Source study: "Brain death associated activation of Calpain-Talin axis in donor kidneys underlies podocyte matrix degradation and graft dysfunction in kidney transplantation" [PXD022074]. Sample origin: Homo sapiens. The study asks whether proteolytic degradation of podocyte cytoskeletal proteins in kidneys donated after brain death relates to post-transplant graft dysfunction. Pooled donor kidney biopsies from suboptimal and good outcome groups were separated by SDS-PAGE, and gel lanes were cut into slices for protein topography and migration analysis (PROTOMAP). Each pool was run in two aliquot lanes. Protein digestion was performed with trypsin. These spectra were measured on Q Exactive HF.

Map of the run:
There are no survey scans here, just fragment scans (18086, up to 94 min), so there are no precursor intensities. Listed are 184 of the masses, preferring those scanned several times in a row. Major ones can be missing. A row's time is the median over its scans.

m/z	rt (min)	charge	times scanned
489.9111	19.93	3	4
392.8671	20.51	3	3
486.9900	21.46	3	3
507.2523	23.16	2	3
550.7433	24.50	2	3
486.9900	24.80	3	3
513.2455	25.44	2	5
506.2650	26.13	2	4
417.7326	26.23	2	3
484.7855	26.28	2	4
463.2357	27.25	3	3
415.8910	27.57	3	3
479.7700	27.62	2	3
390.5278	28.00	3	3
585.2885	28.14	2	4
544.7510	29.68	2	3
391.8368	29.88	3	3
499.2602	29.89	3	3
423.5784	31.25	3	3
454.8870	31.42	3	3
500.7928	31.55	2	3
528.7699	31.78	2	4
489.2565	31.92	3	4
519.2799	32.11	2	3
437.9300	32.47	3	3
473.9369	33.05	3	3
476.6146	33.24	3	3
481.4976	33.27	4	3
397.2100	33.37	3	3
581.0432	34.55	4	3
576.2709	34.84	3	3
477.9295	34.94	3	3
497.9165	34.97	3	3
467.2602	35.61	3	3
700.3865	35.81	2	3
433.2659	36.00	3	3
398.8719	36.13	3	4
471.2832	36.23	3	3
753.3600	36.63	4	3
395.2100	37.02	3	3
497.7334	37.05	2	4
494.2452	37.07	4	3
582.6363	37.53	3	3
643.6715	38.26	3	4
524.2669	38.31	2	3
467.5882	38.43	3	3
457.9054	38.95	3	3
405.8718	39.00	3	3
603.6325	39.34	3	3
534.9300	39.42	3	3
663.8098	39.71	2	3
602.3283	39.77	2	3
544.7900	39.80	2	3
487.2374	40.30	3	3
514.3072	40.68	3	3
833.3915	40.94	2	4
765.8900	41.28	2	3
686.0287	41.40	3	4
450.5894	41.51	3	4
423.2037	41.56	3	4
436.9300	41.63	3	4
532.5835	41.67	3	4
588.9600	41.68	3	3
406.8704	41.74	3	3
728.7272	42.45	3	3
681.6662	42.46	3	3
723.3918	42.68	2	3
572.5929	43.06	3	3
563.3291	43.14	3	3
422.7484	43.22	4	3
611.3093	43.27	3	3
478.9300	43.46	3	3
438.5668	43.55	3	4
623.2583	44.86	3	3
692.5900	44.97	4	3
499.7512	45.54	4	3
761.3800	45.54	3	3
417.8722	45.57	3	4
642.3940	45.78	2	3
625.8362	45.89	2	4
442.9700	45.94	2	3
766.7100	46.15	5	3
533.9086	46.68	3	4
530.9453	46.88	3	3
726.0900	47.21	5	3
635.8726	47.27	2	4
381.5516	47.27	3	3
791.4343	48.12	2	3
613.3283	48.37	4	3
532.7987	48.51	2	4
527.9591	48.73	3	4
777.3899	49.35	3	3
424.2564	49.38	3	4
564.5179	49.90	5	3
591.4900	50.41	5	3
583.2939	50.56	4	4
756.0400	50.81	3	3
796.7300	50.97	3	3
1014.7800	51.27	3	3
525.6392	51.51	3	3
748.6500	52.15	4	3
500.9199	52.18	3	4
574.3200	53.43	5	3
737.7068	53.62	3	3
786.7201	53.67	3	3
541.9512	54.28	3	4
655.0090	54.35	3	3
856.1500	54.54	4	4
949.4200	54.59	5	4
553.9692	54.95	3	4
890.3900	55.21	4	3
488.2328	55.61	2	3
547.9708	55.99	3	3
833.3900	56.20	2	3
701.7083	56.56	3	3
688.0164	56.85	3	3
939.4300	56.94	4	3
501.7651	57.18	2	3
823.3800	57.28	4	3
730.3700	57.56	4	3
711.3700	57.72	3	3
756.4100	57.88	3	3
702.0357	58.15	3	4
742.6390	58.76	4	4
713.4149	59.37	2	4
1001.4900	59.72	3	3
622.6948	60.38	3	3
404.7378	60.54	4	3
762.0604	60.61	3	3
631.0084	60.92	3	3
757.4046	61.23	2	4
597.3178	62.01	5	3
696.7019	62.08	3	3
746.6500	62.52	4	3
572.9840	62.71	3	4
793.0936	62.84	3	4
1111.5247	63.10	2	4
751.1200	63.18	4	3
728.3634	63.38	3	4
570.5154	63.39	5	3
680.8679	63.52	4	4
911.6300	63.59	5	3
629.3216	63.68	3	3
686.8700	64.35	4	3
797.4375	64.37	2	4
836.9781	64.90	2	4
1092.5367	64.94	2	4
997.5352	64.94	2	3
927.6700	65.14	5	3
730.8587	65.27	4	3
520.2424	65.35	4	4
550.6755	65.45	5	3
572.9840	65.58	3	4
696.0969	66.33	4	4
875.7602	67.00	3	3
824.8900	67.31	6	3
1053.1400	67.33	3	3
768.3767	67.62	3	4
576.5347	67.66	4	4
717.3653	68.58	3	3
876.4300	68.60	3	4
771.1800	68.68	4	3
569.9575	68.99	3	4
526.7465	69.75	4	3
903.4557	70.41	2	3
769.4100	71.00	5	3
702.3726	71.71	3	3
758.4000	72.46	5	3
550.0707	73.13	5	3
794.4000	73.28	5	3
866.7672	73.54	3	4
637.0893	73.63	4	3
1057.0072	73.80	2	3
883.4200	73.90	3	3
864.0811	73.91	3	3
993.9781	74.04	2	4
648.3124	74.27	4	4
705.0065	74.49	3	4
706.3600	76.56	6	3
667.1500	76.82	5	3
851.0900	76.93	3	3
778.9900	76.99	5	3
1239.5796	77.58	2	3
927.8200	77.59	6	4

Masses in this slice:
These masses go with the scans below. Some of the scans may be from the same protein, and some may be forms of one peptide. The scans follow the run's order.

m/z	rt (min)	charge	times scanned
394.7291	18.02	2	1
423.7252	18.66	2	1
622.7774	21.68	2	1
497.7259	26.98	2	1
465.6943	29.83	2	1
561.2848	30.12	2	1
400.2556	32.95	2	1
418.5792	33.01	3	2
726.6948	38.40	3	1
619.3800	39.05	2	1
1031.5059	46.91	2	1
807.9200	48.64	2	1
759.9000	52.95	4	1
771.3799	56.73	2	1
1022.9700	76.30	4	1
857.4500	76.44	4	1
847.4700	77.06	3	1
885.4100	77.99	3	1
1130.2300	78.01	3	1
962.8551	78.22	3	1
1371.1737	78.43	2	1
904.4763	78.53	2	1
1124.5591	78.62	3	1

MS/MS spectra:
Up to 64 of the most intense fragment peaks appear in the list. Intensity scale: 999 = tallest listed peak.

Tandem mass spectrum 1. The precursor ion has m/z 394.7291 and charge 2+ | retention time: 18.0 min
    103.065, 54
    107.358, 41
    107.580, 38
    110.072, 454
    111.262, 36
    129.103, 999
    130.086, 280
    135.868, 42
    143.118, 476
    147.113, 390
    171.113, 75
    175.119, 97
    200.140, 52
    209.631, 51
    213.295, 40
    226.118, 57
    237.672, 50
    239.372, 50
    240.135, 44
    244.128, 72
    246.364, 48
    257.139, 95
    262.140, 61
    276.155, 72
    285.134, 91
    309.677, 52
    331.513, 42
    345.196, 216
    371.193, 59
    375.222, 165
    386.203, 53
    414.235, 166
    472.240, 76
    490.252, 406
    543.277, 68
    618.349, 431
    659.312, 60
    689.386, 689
Rank 1: VAKDVEK 99%
Interpreted peaks: [(129.10, "y1-H2O"), (130.09, "y1-NH3"), (143.12, "a2"), (147.11, "y1"), (171.11, "b2"), (200.14, "int. AK"), (244.13, "int. KD"), (276.16, "y2"), (309.68, "y5++"), (345.20, "y6++"), (375.22, "y3"), (414.24, "b4"), (472.24, "y4-H2O"), (490.25, "y4"), (618.35, "y5"), (689.39, "y6")]

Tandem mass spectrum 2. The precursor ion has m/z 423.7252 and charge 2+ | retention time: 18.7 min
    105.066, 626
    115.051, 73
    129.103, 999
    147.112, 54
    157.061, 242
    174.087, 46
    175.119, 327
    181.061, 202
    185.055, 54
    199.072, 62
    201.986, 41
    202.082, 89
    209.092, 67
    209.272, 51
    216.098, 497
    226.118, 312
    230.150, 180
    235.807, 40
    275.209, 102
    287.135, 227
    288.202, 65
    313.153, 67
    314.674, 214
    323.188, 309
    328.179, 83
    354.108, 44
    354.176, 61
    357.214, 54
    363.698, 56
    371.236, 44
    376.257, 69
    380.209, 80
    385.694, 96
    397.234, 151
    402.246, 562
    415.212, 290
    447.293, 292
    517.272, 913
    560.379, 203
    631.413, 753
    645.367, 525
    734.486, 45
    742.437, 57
Rank 1: SNKDNLR 99%
Interpreted peaks: [(174.09, "a2"), (175.12, "y1"), (185.06, "b2-NH3"), (202.08, "b2"), (288.20, "y2"), (313.15, "b3-NH3"), (314.67, "y5-NH3++"), (323.19, "y5++"), (380.21, "y6++"), (402.25, "y3"), (415.21, "parent-NH3++"), (517.27, "y4"), (645.37, "y5")]

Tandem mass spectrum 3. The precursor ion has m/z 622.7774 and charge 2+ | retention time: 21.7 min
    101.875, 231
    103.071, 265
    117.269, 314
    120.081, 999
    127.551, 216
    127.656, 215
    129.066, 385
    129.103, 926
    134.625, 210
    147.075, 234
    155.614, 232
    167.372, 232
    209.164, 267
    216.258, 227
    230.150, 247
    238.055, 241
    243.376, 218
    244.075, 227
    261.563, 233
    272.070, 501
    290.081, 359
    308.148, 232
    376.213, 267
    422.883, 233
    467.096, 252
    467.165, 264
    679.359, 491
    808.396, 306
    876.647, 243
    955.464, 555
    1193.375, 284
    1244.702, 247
Rank 1: EC(+57.02)FESSETKK 90%
Interpreted peaks: [(120.08, "immonium F"), (129.10, "y1-H2O"), (272.07, "b2-H2O"), (290.08, "b2"), (679.36, "y6"), (808.40, "y7"), (955.46, "y8")]

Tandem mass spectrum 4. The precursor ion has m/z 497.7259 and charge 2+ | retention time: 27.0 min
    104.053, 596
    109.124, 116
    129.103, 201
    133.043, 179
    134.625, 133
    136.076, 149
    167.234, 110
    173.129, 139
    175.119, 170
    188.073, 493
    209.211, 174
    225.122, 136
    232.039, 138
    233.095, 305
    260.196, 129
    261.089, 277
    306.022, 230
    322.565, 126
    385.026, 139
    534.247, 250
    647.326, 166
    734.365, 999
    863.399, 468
Rank 1: MESIC(+57.02)QAR 99%
Interpreted peaks: [(104.05, "immonium M"), (133.04, "immonium C(cam)"), (175.12, "y1"), (233.10, "a2"), (261.09, "b2"), (534.25, "y4"), (647.33, "y5"), (734.37, "y6"), (863.40, "y7")]

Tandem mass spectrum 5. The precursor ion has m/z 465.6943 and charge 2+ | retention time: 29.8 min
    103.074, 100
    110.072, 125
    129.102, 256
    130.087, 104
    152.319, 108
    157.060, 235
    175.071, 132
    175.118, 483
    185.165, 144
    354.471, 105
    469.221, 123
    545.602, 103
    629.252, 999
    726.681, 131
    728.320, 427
Rank 1: SDVC(+57.02)MYR 99%
Interpreted peaks: [(175.07, "a2"), (175.12, "y1"), (469.22, "y3"), (629.25, "y4"), (728.32, "y5")]

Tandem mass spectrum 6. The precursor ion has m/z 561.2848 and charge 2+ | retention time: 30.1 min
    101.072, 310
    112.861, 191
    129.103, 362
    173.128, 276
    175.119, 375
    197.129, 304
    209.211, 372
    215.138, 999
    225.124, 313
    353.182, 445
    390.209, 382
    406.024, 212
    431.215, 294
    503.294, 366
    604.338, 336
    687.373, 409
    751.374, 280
Rank 1: ELQM(+15.99)TLNTR 99%
Interpreted peaks: [(101.07, "immonium Q"), (175.12, "y1"), (215.14, "a2"), (225.12, "b2-H2O"), (353.18, "b3-H2O"), (390.21, "y3"), (431.22, "y7-H2O++"), (503.29, "y4"), (604.34, "y5"), (687.37, "y6-CH4SO"), (751.37, "y6")]

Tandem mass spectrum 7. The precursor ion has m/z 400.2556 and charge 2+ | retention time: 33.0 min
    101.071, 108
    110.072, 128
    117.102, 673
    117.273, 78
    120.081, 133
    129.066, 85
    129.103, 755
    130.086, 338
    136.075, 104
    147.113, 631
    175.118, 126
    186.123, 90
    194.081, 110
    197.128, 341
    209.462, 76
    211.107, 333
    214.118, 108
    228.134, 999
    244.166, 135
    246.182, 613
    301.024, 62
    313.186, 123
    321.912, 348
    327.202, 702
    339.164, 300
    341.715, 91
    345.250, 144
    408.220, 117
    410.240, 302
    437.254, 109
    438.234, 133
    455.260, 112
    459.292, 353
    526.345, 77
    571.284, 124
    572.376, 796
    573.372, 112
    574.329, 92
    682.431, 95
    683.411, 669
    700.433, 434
Rank 1: VQINVVK 99%
Interpreted peaks: [(101.07, "immonium Q"), (129.10, "y1-H2O"), (130.09, "y1-NH3"), (147.11, "y1"), (186.12, "int. NV-CO"), (211.11, "b2-NH3"), (214.12, "int. NV"), (228.13, "b2"), (246.18, "y2"), (313.19, "int. NVV"), (327.20, "int. INV"), (345.25, "y3"), (437.25, "b4-H2O"), (438.23, "b4-NH3"), (455.26, "b4"), (459.29, "y4"), (572.38, "y5"), (683.41, "y6-NH3"), (700.43, "y6")]

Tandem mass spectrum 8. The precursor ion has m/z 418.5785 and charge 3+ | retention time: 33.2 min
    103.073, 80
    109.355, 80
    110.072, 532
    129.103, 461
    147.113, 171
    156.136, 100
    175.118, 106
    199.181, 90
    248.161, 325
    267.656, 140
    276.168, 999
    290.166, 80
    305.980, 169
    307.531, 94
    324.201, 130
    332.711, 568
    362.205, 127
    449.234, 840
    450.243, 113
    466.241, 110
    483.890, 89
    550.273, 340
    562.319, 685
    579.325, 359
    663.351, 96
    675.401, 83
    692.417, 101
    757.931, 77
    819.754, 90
Rank 1: HKEALIISNTK 99%
Interpreted peaks: [(110.07, "immonium H"), (129.10, "y1-H2O"), (147.11, "y1"), (248.16, "y2"), (290.17, "b5++"), (362.21, "y3"), (449.23, "y4"), (466.24, "b4"), (562.32, "y5"), (579.33, "b5"), (675.40, "y6")]

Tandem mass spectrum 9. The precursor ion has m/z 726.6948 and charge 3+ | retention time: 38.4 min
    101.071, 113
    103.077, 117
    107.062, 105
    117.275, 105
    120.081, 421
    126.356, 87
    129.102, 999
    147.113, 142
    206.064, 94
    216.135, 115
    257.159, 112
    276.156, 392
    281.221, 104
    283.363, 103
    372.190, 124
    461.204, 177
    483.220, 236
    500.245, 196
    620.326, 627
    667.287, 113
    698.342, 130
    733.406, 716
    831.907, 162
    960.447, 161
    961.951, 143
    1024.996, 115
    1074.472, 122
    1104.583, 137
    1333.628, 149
Rank 1: KQDQPTFDNSGNILSKEEK 99%
Interpreted peaks: [(101.07, "immonium Q"), (120.08, "b2-H2O++"), (129.10, "y1-H2O"), (147.11, "y1"), (216.14, "int. SK"), (257.16, "b2"), (276.16, "y2"), (372.19, "b3"), (461.20, "int. PTFD"), (483.22, "b4-NH3"), (500.25, "b4"), (620.33, "y5"), (698.34, "b6"), (733.41, "y6"), (960.45, "b8"), (1074.47, "b9"), (1104.58, "y10")]

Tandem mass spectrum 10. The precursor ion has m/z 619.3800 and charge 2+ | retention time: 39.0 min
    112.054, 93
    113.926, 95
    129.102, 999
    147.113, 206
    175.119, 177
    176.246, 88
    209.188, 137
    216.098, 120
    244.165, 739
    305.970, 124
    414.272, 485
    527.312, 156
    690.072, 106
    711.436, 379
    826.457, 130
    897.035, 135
Rank 1: IGLKDPTVPAVK 90%
Interpreted peaks: [(129.10, "y1-H2O"), (147.11, "y1"), (414.27, "y4"), (527.31, "b5"), (711.44, "y7"), (826.46, "y8")]

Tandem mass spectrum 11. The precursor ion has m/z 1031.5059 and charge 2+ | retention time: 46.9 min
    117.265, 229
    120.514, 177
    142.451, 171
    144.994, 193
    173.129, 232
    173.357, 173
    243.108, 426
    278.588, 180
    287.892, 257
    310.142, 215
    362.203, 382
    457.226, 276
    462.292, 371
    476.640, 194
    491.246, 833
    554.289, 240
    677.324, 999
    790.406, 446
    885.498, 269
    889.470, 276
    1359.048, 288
Rank 1: TVNQQC(+57.02)QNTVVLWENTK 90%
Interpreted peaks: [(173.13, "a2"), (243.11, "int. NQ"), (362.20, "y3"), (491.25, "y4"), (677.32, "y5"), (790.41, "y6"), (889.47, "y7")]

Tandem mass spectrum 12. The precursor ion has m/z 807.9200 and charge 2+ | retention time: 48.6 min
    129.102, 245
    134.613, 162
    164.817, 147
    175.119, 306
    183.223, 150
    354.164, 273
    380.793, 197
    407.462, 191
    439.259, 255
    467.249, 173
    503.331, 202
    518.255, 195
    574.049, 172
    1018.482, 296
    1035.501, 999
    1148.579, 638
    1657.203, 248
Rank 1: (-17.03)-QELILSNSEDKSIR 90%
Interpreted peaks: [(175.12, "y1"), (354.16, "b3"), (467.25, "b4"), (503.33, "y4"), (518.26, "y9++"), (1018.48, "y9-NH3"), (1035.50, "y9"), (1148.58, "y10")]

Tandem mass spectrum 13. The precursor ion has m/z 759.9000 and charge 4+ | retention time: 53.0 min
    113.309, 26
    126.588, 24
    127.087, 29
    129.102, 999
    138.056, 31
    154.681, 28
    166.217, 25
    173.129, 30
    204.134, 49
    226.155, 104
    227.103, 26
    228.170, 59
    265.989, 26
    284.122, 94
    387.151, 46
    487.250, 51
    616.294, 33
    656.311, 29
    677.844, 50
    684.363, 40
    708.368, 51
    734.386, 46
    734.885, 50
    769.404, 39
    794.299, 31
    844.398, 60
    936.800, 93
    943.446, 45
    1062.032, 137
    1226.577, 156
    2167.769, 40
Rank 1: KATGHSPLELVGHLEGMPFVMDLPFWK 30% / KPAQEGGKGGSEKPKRPVSAM(+15.99)FIFSEEK via the M+1 peak 5%
The fragments do not clearly separate these candidates.
Interpreted peaks for the first candidate: [(129.10, "y1-H2O"), (616.29, "y15+++"), (943.45, "y16-H2O++")]

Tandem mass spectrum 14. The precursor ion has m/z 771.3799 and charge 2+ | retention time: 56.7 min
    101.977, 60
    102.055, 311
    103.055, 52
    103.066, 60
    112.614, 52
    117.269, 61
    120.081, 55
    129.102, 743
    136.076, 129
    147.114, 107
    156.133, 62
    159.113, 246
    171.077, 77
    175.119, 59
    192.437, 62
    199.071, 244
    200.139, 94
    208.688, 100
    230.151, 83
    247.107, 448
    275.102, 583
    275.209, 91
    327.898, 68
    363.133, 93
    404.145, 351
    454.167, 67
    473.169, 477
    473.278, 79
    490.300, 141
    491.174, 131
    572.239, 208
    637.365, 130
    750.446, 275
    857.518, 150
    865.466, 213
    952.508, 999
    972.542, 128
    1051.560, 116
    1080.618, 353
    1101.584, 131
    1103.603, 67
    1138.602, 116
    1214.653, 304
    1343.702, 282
Rank 1: (-17.03)-QYESVSDLFNTKK 99%
Interpreted peaks: [(102.06, "immonium E"), (120.08, "immonium F"), (129.10, "y1-H2O"), (136.08, "immonium Y"), (147.11, "y1"), (230.15, "int. TK"), (247.11, "a2"), (275.10, "b2"), (275.21, "y2"), (404.15, "b3"), (473.17, "b4-H2O"), (473.28, "y4-NH3"), (490.30, "y4"), (491.17, "b4"), (572.24, "b5-H2O"), (637.37, "y5"), (750.45, "y6"), (865.47, "y7"), (952.51, "y8"), (1051.56, "y9"), (1138.60, "y10")]

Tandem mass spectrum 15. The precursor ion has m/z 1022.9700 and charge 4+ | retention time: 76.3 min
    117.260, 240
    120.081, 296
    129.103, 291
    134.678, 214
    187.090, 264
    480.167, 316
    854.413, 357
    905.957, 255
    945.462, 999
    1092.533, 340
Rank 1: MMEMFGLVEKDFSSVEGVSM(+15.99)EPGTFNVFPC(+57.02)YQLHK via the M+2 peak 15% / MMEM(+15.99)FGLVEKDFSSVEGVSMEPGTFNVFPC(+57.02)YQLHK via the M+2 peak 15% / M(+15.99)MEMFGLVEKDFSSVEGVSMEPGTFNVFPC(+57.02)YQLHK via the M+2 peak 15% / MM(+15.99)EMFGLVEKDFSSVEGVSMEPGTFNVFPC(+57.02)YQLHK via the M+2 peak 15%
The peaks do not settle the modification site.
Interpreted peaks for the first candidate: [(120.08, "immonium F"), (129.10, "y1-H2O"), (854.41, "y14++"), (945.46, "y7"), (1092.53, "y8")]

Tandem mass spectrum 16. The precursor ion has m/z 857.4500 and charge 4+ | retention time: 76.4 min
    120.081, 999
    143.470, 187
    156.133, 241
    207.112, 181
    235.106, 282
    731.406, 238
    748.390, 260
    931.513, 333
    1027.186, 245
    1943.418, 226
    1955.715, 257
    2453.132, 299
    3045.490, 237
Rank 1: FSLASVLRPLQEESIMEKDYSASINSLLER via the M+1 peak 60%
Interpreted peaks: [(120.08, "immonium F"), (207.11, "a2"), (235.11, "b2"), (731.41, "y6"), (748.39, "y13++"), (931.51, "y8")]

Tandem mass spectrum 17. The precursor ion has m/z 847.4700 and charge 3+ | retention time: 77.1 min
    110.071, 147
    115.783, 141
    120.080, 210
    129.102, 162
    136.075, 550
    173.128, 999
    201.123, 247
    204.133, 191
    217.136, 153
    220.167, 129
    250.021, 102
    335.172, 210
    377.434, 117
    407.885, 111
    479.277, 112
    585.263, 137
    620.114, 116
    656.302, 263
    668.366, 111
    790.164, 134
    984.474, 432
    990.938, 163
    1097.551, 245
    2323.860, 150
Rank 1: SILTTLIQKEESVISLQASYMGK via the M+1 peak 90%
Interpreted peaks: [(129.10, "y1-H2O"), (136.08, "immonium Y"), (173.13, "a2"), (201.12, "b2"), (204.13, "y2"), (335.17, "y3"), (585.26, "y5"), (656.30, "y6"), (984.47, "y9"), (1097.55, "y10")]

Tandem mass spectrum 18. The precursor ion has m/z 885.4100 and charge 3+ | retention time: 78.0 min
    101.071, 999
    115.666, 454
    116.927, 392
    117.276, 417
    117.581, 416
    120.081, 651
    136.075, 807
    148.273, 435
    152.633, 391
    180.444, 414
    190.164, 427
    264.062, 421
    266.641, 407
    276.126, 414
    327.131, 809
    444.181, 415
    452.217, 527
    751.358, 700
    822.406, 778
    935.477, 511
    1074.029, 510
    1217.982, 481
Rank 1: ESQYC(+57.02)VLRDFQ(+0.98)EYLAAVESSMK 40% / ESQYC(+57.02)VLRDFQEYLAAVESSMK via the M+1 peak 20%
The extra dalton could be deamidation or an isotope peak.
Interpreted peaks for the first candidate: [(101.07, "immonium Q"), (120.08, "immonium F"), (136.08, "immonium Y"), (327.13, "b3-H2O"), (452.22, "y4"), (751.36, "y7"), (822.41, "y8"), (935.48, "y9"), (1074.03, "y18++")]

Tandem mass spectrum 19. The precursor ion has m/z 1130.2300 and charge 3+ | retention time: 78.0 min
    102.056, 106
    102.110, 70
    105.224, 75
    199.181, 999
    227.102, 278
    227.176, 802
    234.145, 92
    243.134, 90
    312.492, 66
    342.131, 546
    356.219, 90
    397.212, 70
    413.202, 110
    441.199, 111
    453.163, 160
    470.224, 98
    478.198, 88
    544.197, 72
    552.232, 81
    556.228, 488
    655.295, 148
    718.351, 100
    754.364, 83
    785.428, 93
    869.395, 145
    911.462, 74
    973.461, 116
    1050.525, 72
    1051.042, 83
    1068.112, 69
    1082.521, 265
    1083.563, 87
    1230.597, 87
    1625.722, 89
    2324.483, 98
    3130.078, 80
Rank 1: LLEPEDVDVVDPDEKSIM(+15.99)TYVAQFLQYSK via the M+1 peak 80% / LLEPEDVDVVDP(+15.99)DEKSIMTYVAQFLQYSK via the M+1 peak 10%
The peaks do not settle the modification site.
Interpreted peaks for the first candidate: [(102.06, "immonium E"), (199.18, "a2"), (227.10, "int. EP"), (227.18, "b2"), (234.15, "y2"), (243.13, "int. LE"), (342.13, "int. PED"), (356.22, "b3"), (397.21, "y3"), (441.20, "int. PEDV"), (470.22, "int. PDEK"), (556.23, "int. PEDVD"), (655.30, "int. PEDVDV"), (785.43, "y6"), (1082.52, "y18++"), (1083.56, "y9"), (1230.60, "y21-NH3++")]

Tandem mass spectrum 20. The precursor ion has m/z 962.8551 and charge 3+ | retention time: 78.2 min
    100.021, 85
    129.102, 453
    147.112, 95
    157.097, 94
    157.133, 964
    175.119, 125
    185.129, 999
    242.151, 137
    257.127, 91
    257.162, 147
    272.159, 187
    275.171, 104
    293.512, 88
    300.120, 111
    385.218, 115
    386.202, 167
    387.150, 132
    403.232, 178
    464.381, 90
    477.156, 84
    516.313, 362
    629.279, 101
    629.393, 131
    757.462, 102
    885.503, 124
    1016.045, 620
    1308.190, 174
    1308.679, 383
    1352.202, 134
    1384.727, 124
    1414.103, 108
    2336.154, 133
Rank 1: ALSPSDSLEIFTKLEEIQQQILQQK 90%
Interpreted peaks: [(129.10, "y1-H2O"), (147.11, "y1"), (157.13, "a2"), (185.13, "b2"), (242.15, "int. IQ"), (257.16, "y2-H2O"), (272.16, "b3"), (275.17, "y2"), (300.12, "int. PSD"), (385.22, "y3-H2O"), (386.20, "y3-NH3"), (387.15, "int. SPSD"), (403.23, "y3"), (516.31, "y4"), (629.28, "int. PSDSLE"), (629.39, "y5"), (757.46, "y6"), (885.50, "y7"), (1308.19, "y22++"), (1384.73, "y11")]

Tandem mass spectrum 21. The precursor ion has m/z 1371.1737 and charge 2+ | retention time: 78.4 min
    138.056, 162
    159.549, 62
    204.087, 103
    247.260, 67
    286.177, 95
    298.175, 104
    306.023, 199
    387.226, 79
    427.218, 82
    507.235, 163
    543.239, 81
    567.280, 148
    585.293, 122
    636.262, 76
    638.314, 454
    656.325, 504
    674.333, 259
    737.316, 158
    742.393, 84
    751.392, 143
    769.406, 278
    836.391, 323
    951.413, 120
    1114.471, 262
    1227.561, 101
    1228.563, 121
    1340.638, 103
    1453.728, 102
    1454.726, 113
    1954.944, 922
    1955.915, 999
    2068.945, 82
Rank 1: GTETTLALPMASDLLLYDVTENSMR 90%
Interpreted peaks: [(286.18, "int. TLA"), (507.24, "y4"), (585.29, "b6-H2O"), (636.26, "y5"), (656.33, "b7-H2O"), (674.33, "b7"), (737.32, "y6"), (769.41, "b8-H2O"), (836.39, "y7"), (951.41, "y8"), (1114.47, "y9"), (1227.56, "y10"), (1228.56, "y10 13C"), (1340.64, "y11"), (1453.73, "y12"), (1454.73, "y12 13C"), (1954.94, "y17")]

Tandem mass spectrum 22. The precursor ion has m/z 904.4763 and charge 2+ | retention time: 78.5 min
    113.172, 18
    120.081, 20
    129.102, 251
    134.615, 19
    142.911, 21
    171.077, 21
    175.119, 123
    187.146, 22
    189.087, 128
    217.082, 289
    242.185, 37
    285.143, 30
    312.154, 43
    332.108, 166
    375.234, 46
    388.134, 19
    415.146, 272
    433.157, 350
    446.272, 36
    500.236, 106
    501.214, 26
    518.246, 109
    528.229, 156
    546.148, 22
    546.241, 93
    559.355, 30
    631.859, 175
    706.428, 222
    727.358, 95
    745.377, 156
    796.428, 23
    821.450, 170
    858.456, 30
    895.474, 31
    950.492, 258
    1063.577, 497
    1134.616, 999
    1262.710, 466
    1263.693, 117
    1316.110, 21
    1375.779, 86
Rank 1: SEDTLKALEDFLASLR 99%
Interpreted peaks: [(120.08, "immonium F"), (175.12, "y1"), (189.09, "a2"), (217.08, "b2"), (242.19, "int. LK"), (332.11, "b3"), (375.23, "y3"), (415.15, "b4-H2O"), (433.16, "b4"), (446.27, "y4"), (518.25, "a5"), (528.23, "b5-H2O"), (546.24, "b5"), (559.36, "y5"), (631.86, "y11++"), (706.43, "y6"), (727.36, "b7-H2O"), (745.38, "b7"), (821.45, "y7"), (858.46, "b8"), (895.47, "parent-H2O++"), (950.49, "y8"), (1063.58, "y9"), (1134.62, "y10"), (1262.71, "y11")]

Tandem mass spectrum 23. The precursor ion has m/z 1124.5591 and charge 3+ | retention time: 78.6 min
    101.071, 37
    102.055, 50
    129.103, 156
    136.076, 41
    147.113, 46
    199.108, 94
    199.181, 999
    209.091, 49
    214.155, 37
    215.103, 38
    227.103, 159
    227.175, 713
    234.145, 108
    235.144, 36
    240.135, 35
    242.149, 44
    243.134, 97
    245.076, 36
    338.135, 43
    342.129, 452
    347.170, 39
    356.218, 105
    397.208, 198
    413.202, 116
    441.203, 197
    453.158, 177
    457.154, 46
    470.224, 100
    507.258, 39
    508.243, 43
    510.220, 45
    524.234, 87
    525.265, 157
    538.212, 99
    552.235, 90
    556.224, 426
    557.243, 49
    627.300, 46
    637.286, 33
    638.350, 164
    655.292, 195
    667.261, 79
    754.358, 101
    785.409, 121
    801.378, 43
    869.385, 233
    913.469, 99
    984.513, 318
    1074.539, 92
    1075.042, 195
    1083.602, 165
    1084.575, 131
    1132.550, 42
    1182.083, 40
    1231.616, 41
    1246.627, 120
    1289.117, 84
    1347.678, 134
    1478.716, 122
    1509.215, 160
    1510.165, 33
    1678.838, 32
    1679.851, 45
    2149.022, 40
Rank 1: LLEPEDVDVVDPDEKSIMTYVAQFLQYSK 99%
Interpreted peaks: [(101.07, "immonium Q"), (102.06, "immonium E"), (129.10, "y1-H2O"), (136.08, "immonium Y"), (147.11, "y1"), (199.11, "y3++"), (199.18, "a2"), (209.09, "int. EP-H2O"), (214.16, "int. LQ-CO"), (215.10, "int. DV"), (227.10, "int. EP"), (227.18, "b2"), (234.15, "y2"), (242.15, "int. LQ"), (243.13, "int. LE"), (245.08, "int. ED"), (342.13, "int. PED"), (347.17, "int. AQF"), (356.22, "b3"), (397.21, "y3"), (457.15, "int. DPDE"), (470.22, "int. PDEK"), (507.26, "y4-H2O"), (508.24, "y4-NH3"), (525.27, "y4"), (556.22, "int. PEDVD"), (638.35, "y5"), (655.29, "int. PEDVDV"), (785.41, "y6"), (913.47, "y7"), (984.51, "y8"), (1074.54, "y18++"), (1075.04, "y18++ 13C"), (1083.60, "y9"), (1246.63, "y10"), (1347.68, "y11"), (1478.72, "y12"), (1678.84, "y14"), (1679.85, "y14 13C")]

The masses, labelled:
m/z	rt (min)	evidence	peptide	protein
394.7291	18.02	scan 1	VAKDVEK	SYNE2
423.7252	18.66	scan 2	SNKDNLR	SYNE2
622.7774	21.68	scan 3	EC(+57.02)FESSETKK	SYNE2
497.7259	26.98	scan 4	MESIC(+57.02)QAR	SYNE2
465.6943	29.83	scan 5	SDVC(+57.02)MYR	SYNE2
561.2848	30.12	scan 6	ELQM(+15.99)TLNTR	SYNE2
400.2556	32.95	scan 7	VQINVVK	SYNE2
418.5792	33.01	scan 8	HKEALIISNTK	SYNE2
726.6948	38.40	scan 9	KQDQPTFDNSGNILSKEEK	SYNE2
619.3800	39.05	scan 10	IGLKDPTVPAVK	SYNE2
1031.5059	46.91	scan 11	TVNQQC(+57.02)QNTVVLWENTK	SYNE2
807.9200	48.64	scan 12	(-17.03)-QELILSNSEDKSIR	COPA
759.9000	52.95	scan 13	KATGHSPLELVGHLEGMPFVMDLPFWK (only a guess)	-
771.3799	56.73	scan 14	(-17.03)-QYESVSDLFNTKK	SYNE2
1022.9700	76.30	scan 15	MMEMFGLVEKDFSSVEGVSM(+15.99)EPGTFNVFPC(+57.02)YQLHK via the M+2 peak (only a guess)	COL14A1, if the peptide is right
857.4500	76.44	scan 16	FSLASVLRPLQEESIMEKDYSASINSLLER via the M+1 peak (uncertain)	SYNE2, if the peptide is right
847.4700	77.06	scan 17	SILTTLIQKEESVISLQASYMGK via the M+1 peak	SYNE2
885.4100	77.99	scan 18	ESQYC(+57.02)VLRDFQ(+0.98)EYLAAVESSMK (only a guess)	SYNE2, if the peptide is right
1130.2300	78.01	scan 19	LLEPEDVDVVDPDEKSIM(+15.99)TYVAQFLQYSK via the M+1 peak (site uncertain)	SYNE2
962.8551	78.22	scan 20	ALSPSDSLEIFTKLEEIQQQILQQK	SYNE2
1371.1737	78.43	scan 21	GTETTLALPMASDLLLYDVTENSMR	COL14A1
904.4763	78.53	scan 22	SEDTLKALEDFLASLR	SYNE2
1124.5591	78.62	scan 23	LLEPEDVDVVDPDEKSIMTYVAQFLQYSK	SYNE2

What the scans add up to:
- Scans 1, 2, 3, 4, 5, 6, 7, 8, 9, 10, 11, 14, 17, 19, 20, 22 and 23: 16 peptides of Nesprin-2 (SYNE2, Q8WXH0). These scans cover residues 237-243, 258-286, 565-571, 677-695, 735-741, 823-829, 881-891, 1205-1213, 1318-1333, 1453-1464, 1504-1520, 1545-1567, 1770-1794, 1817-1829, 1860-1869 and 1927-1934 of its 6885 residues. Scans 16 and 18 may belong here too.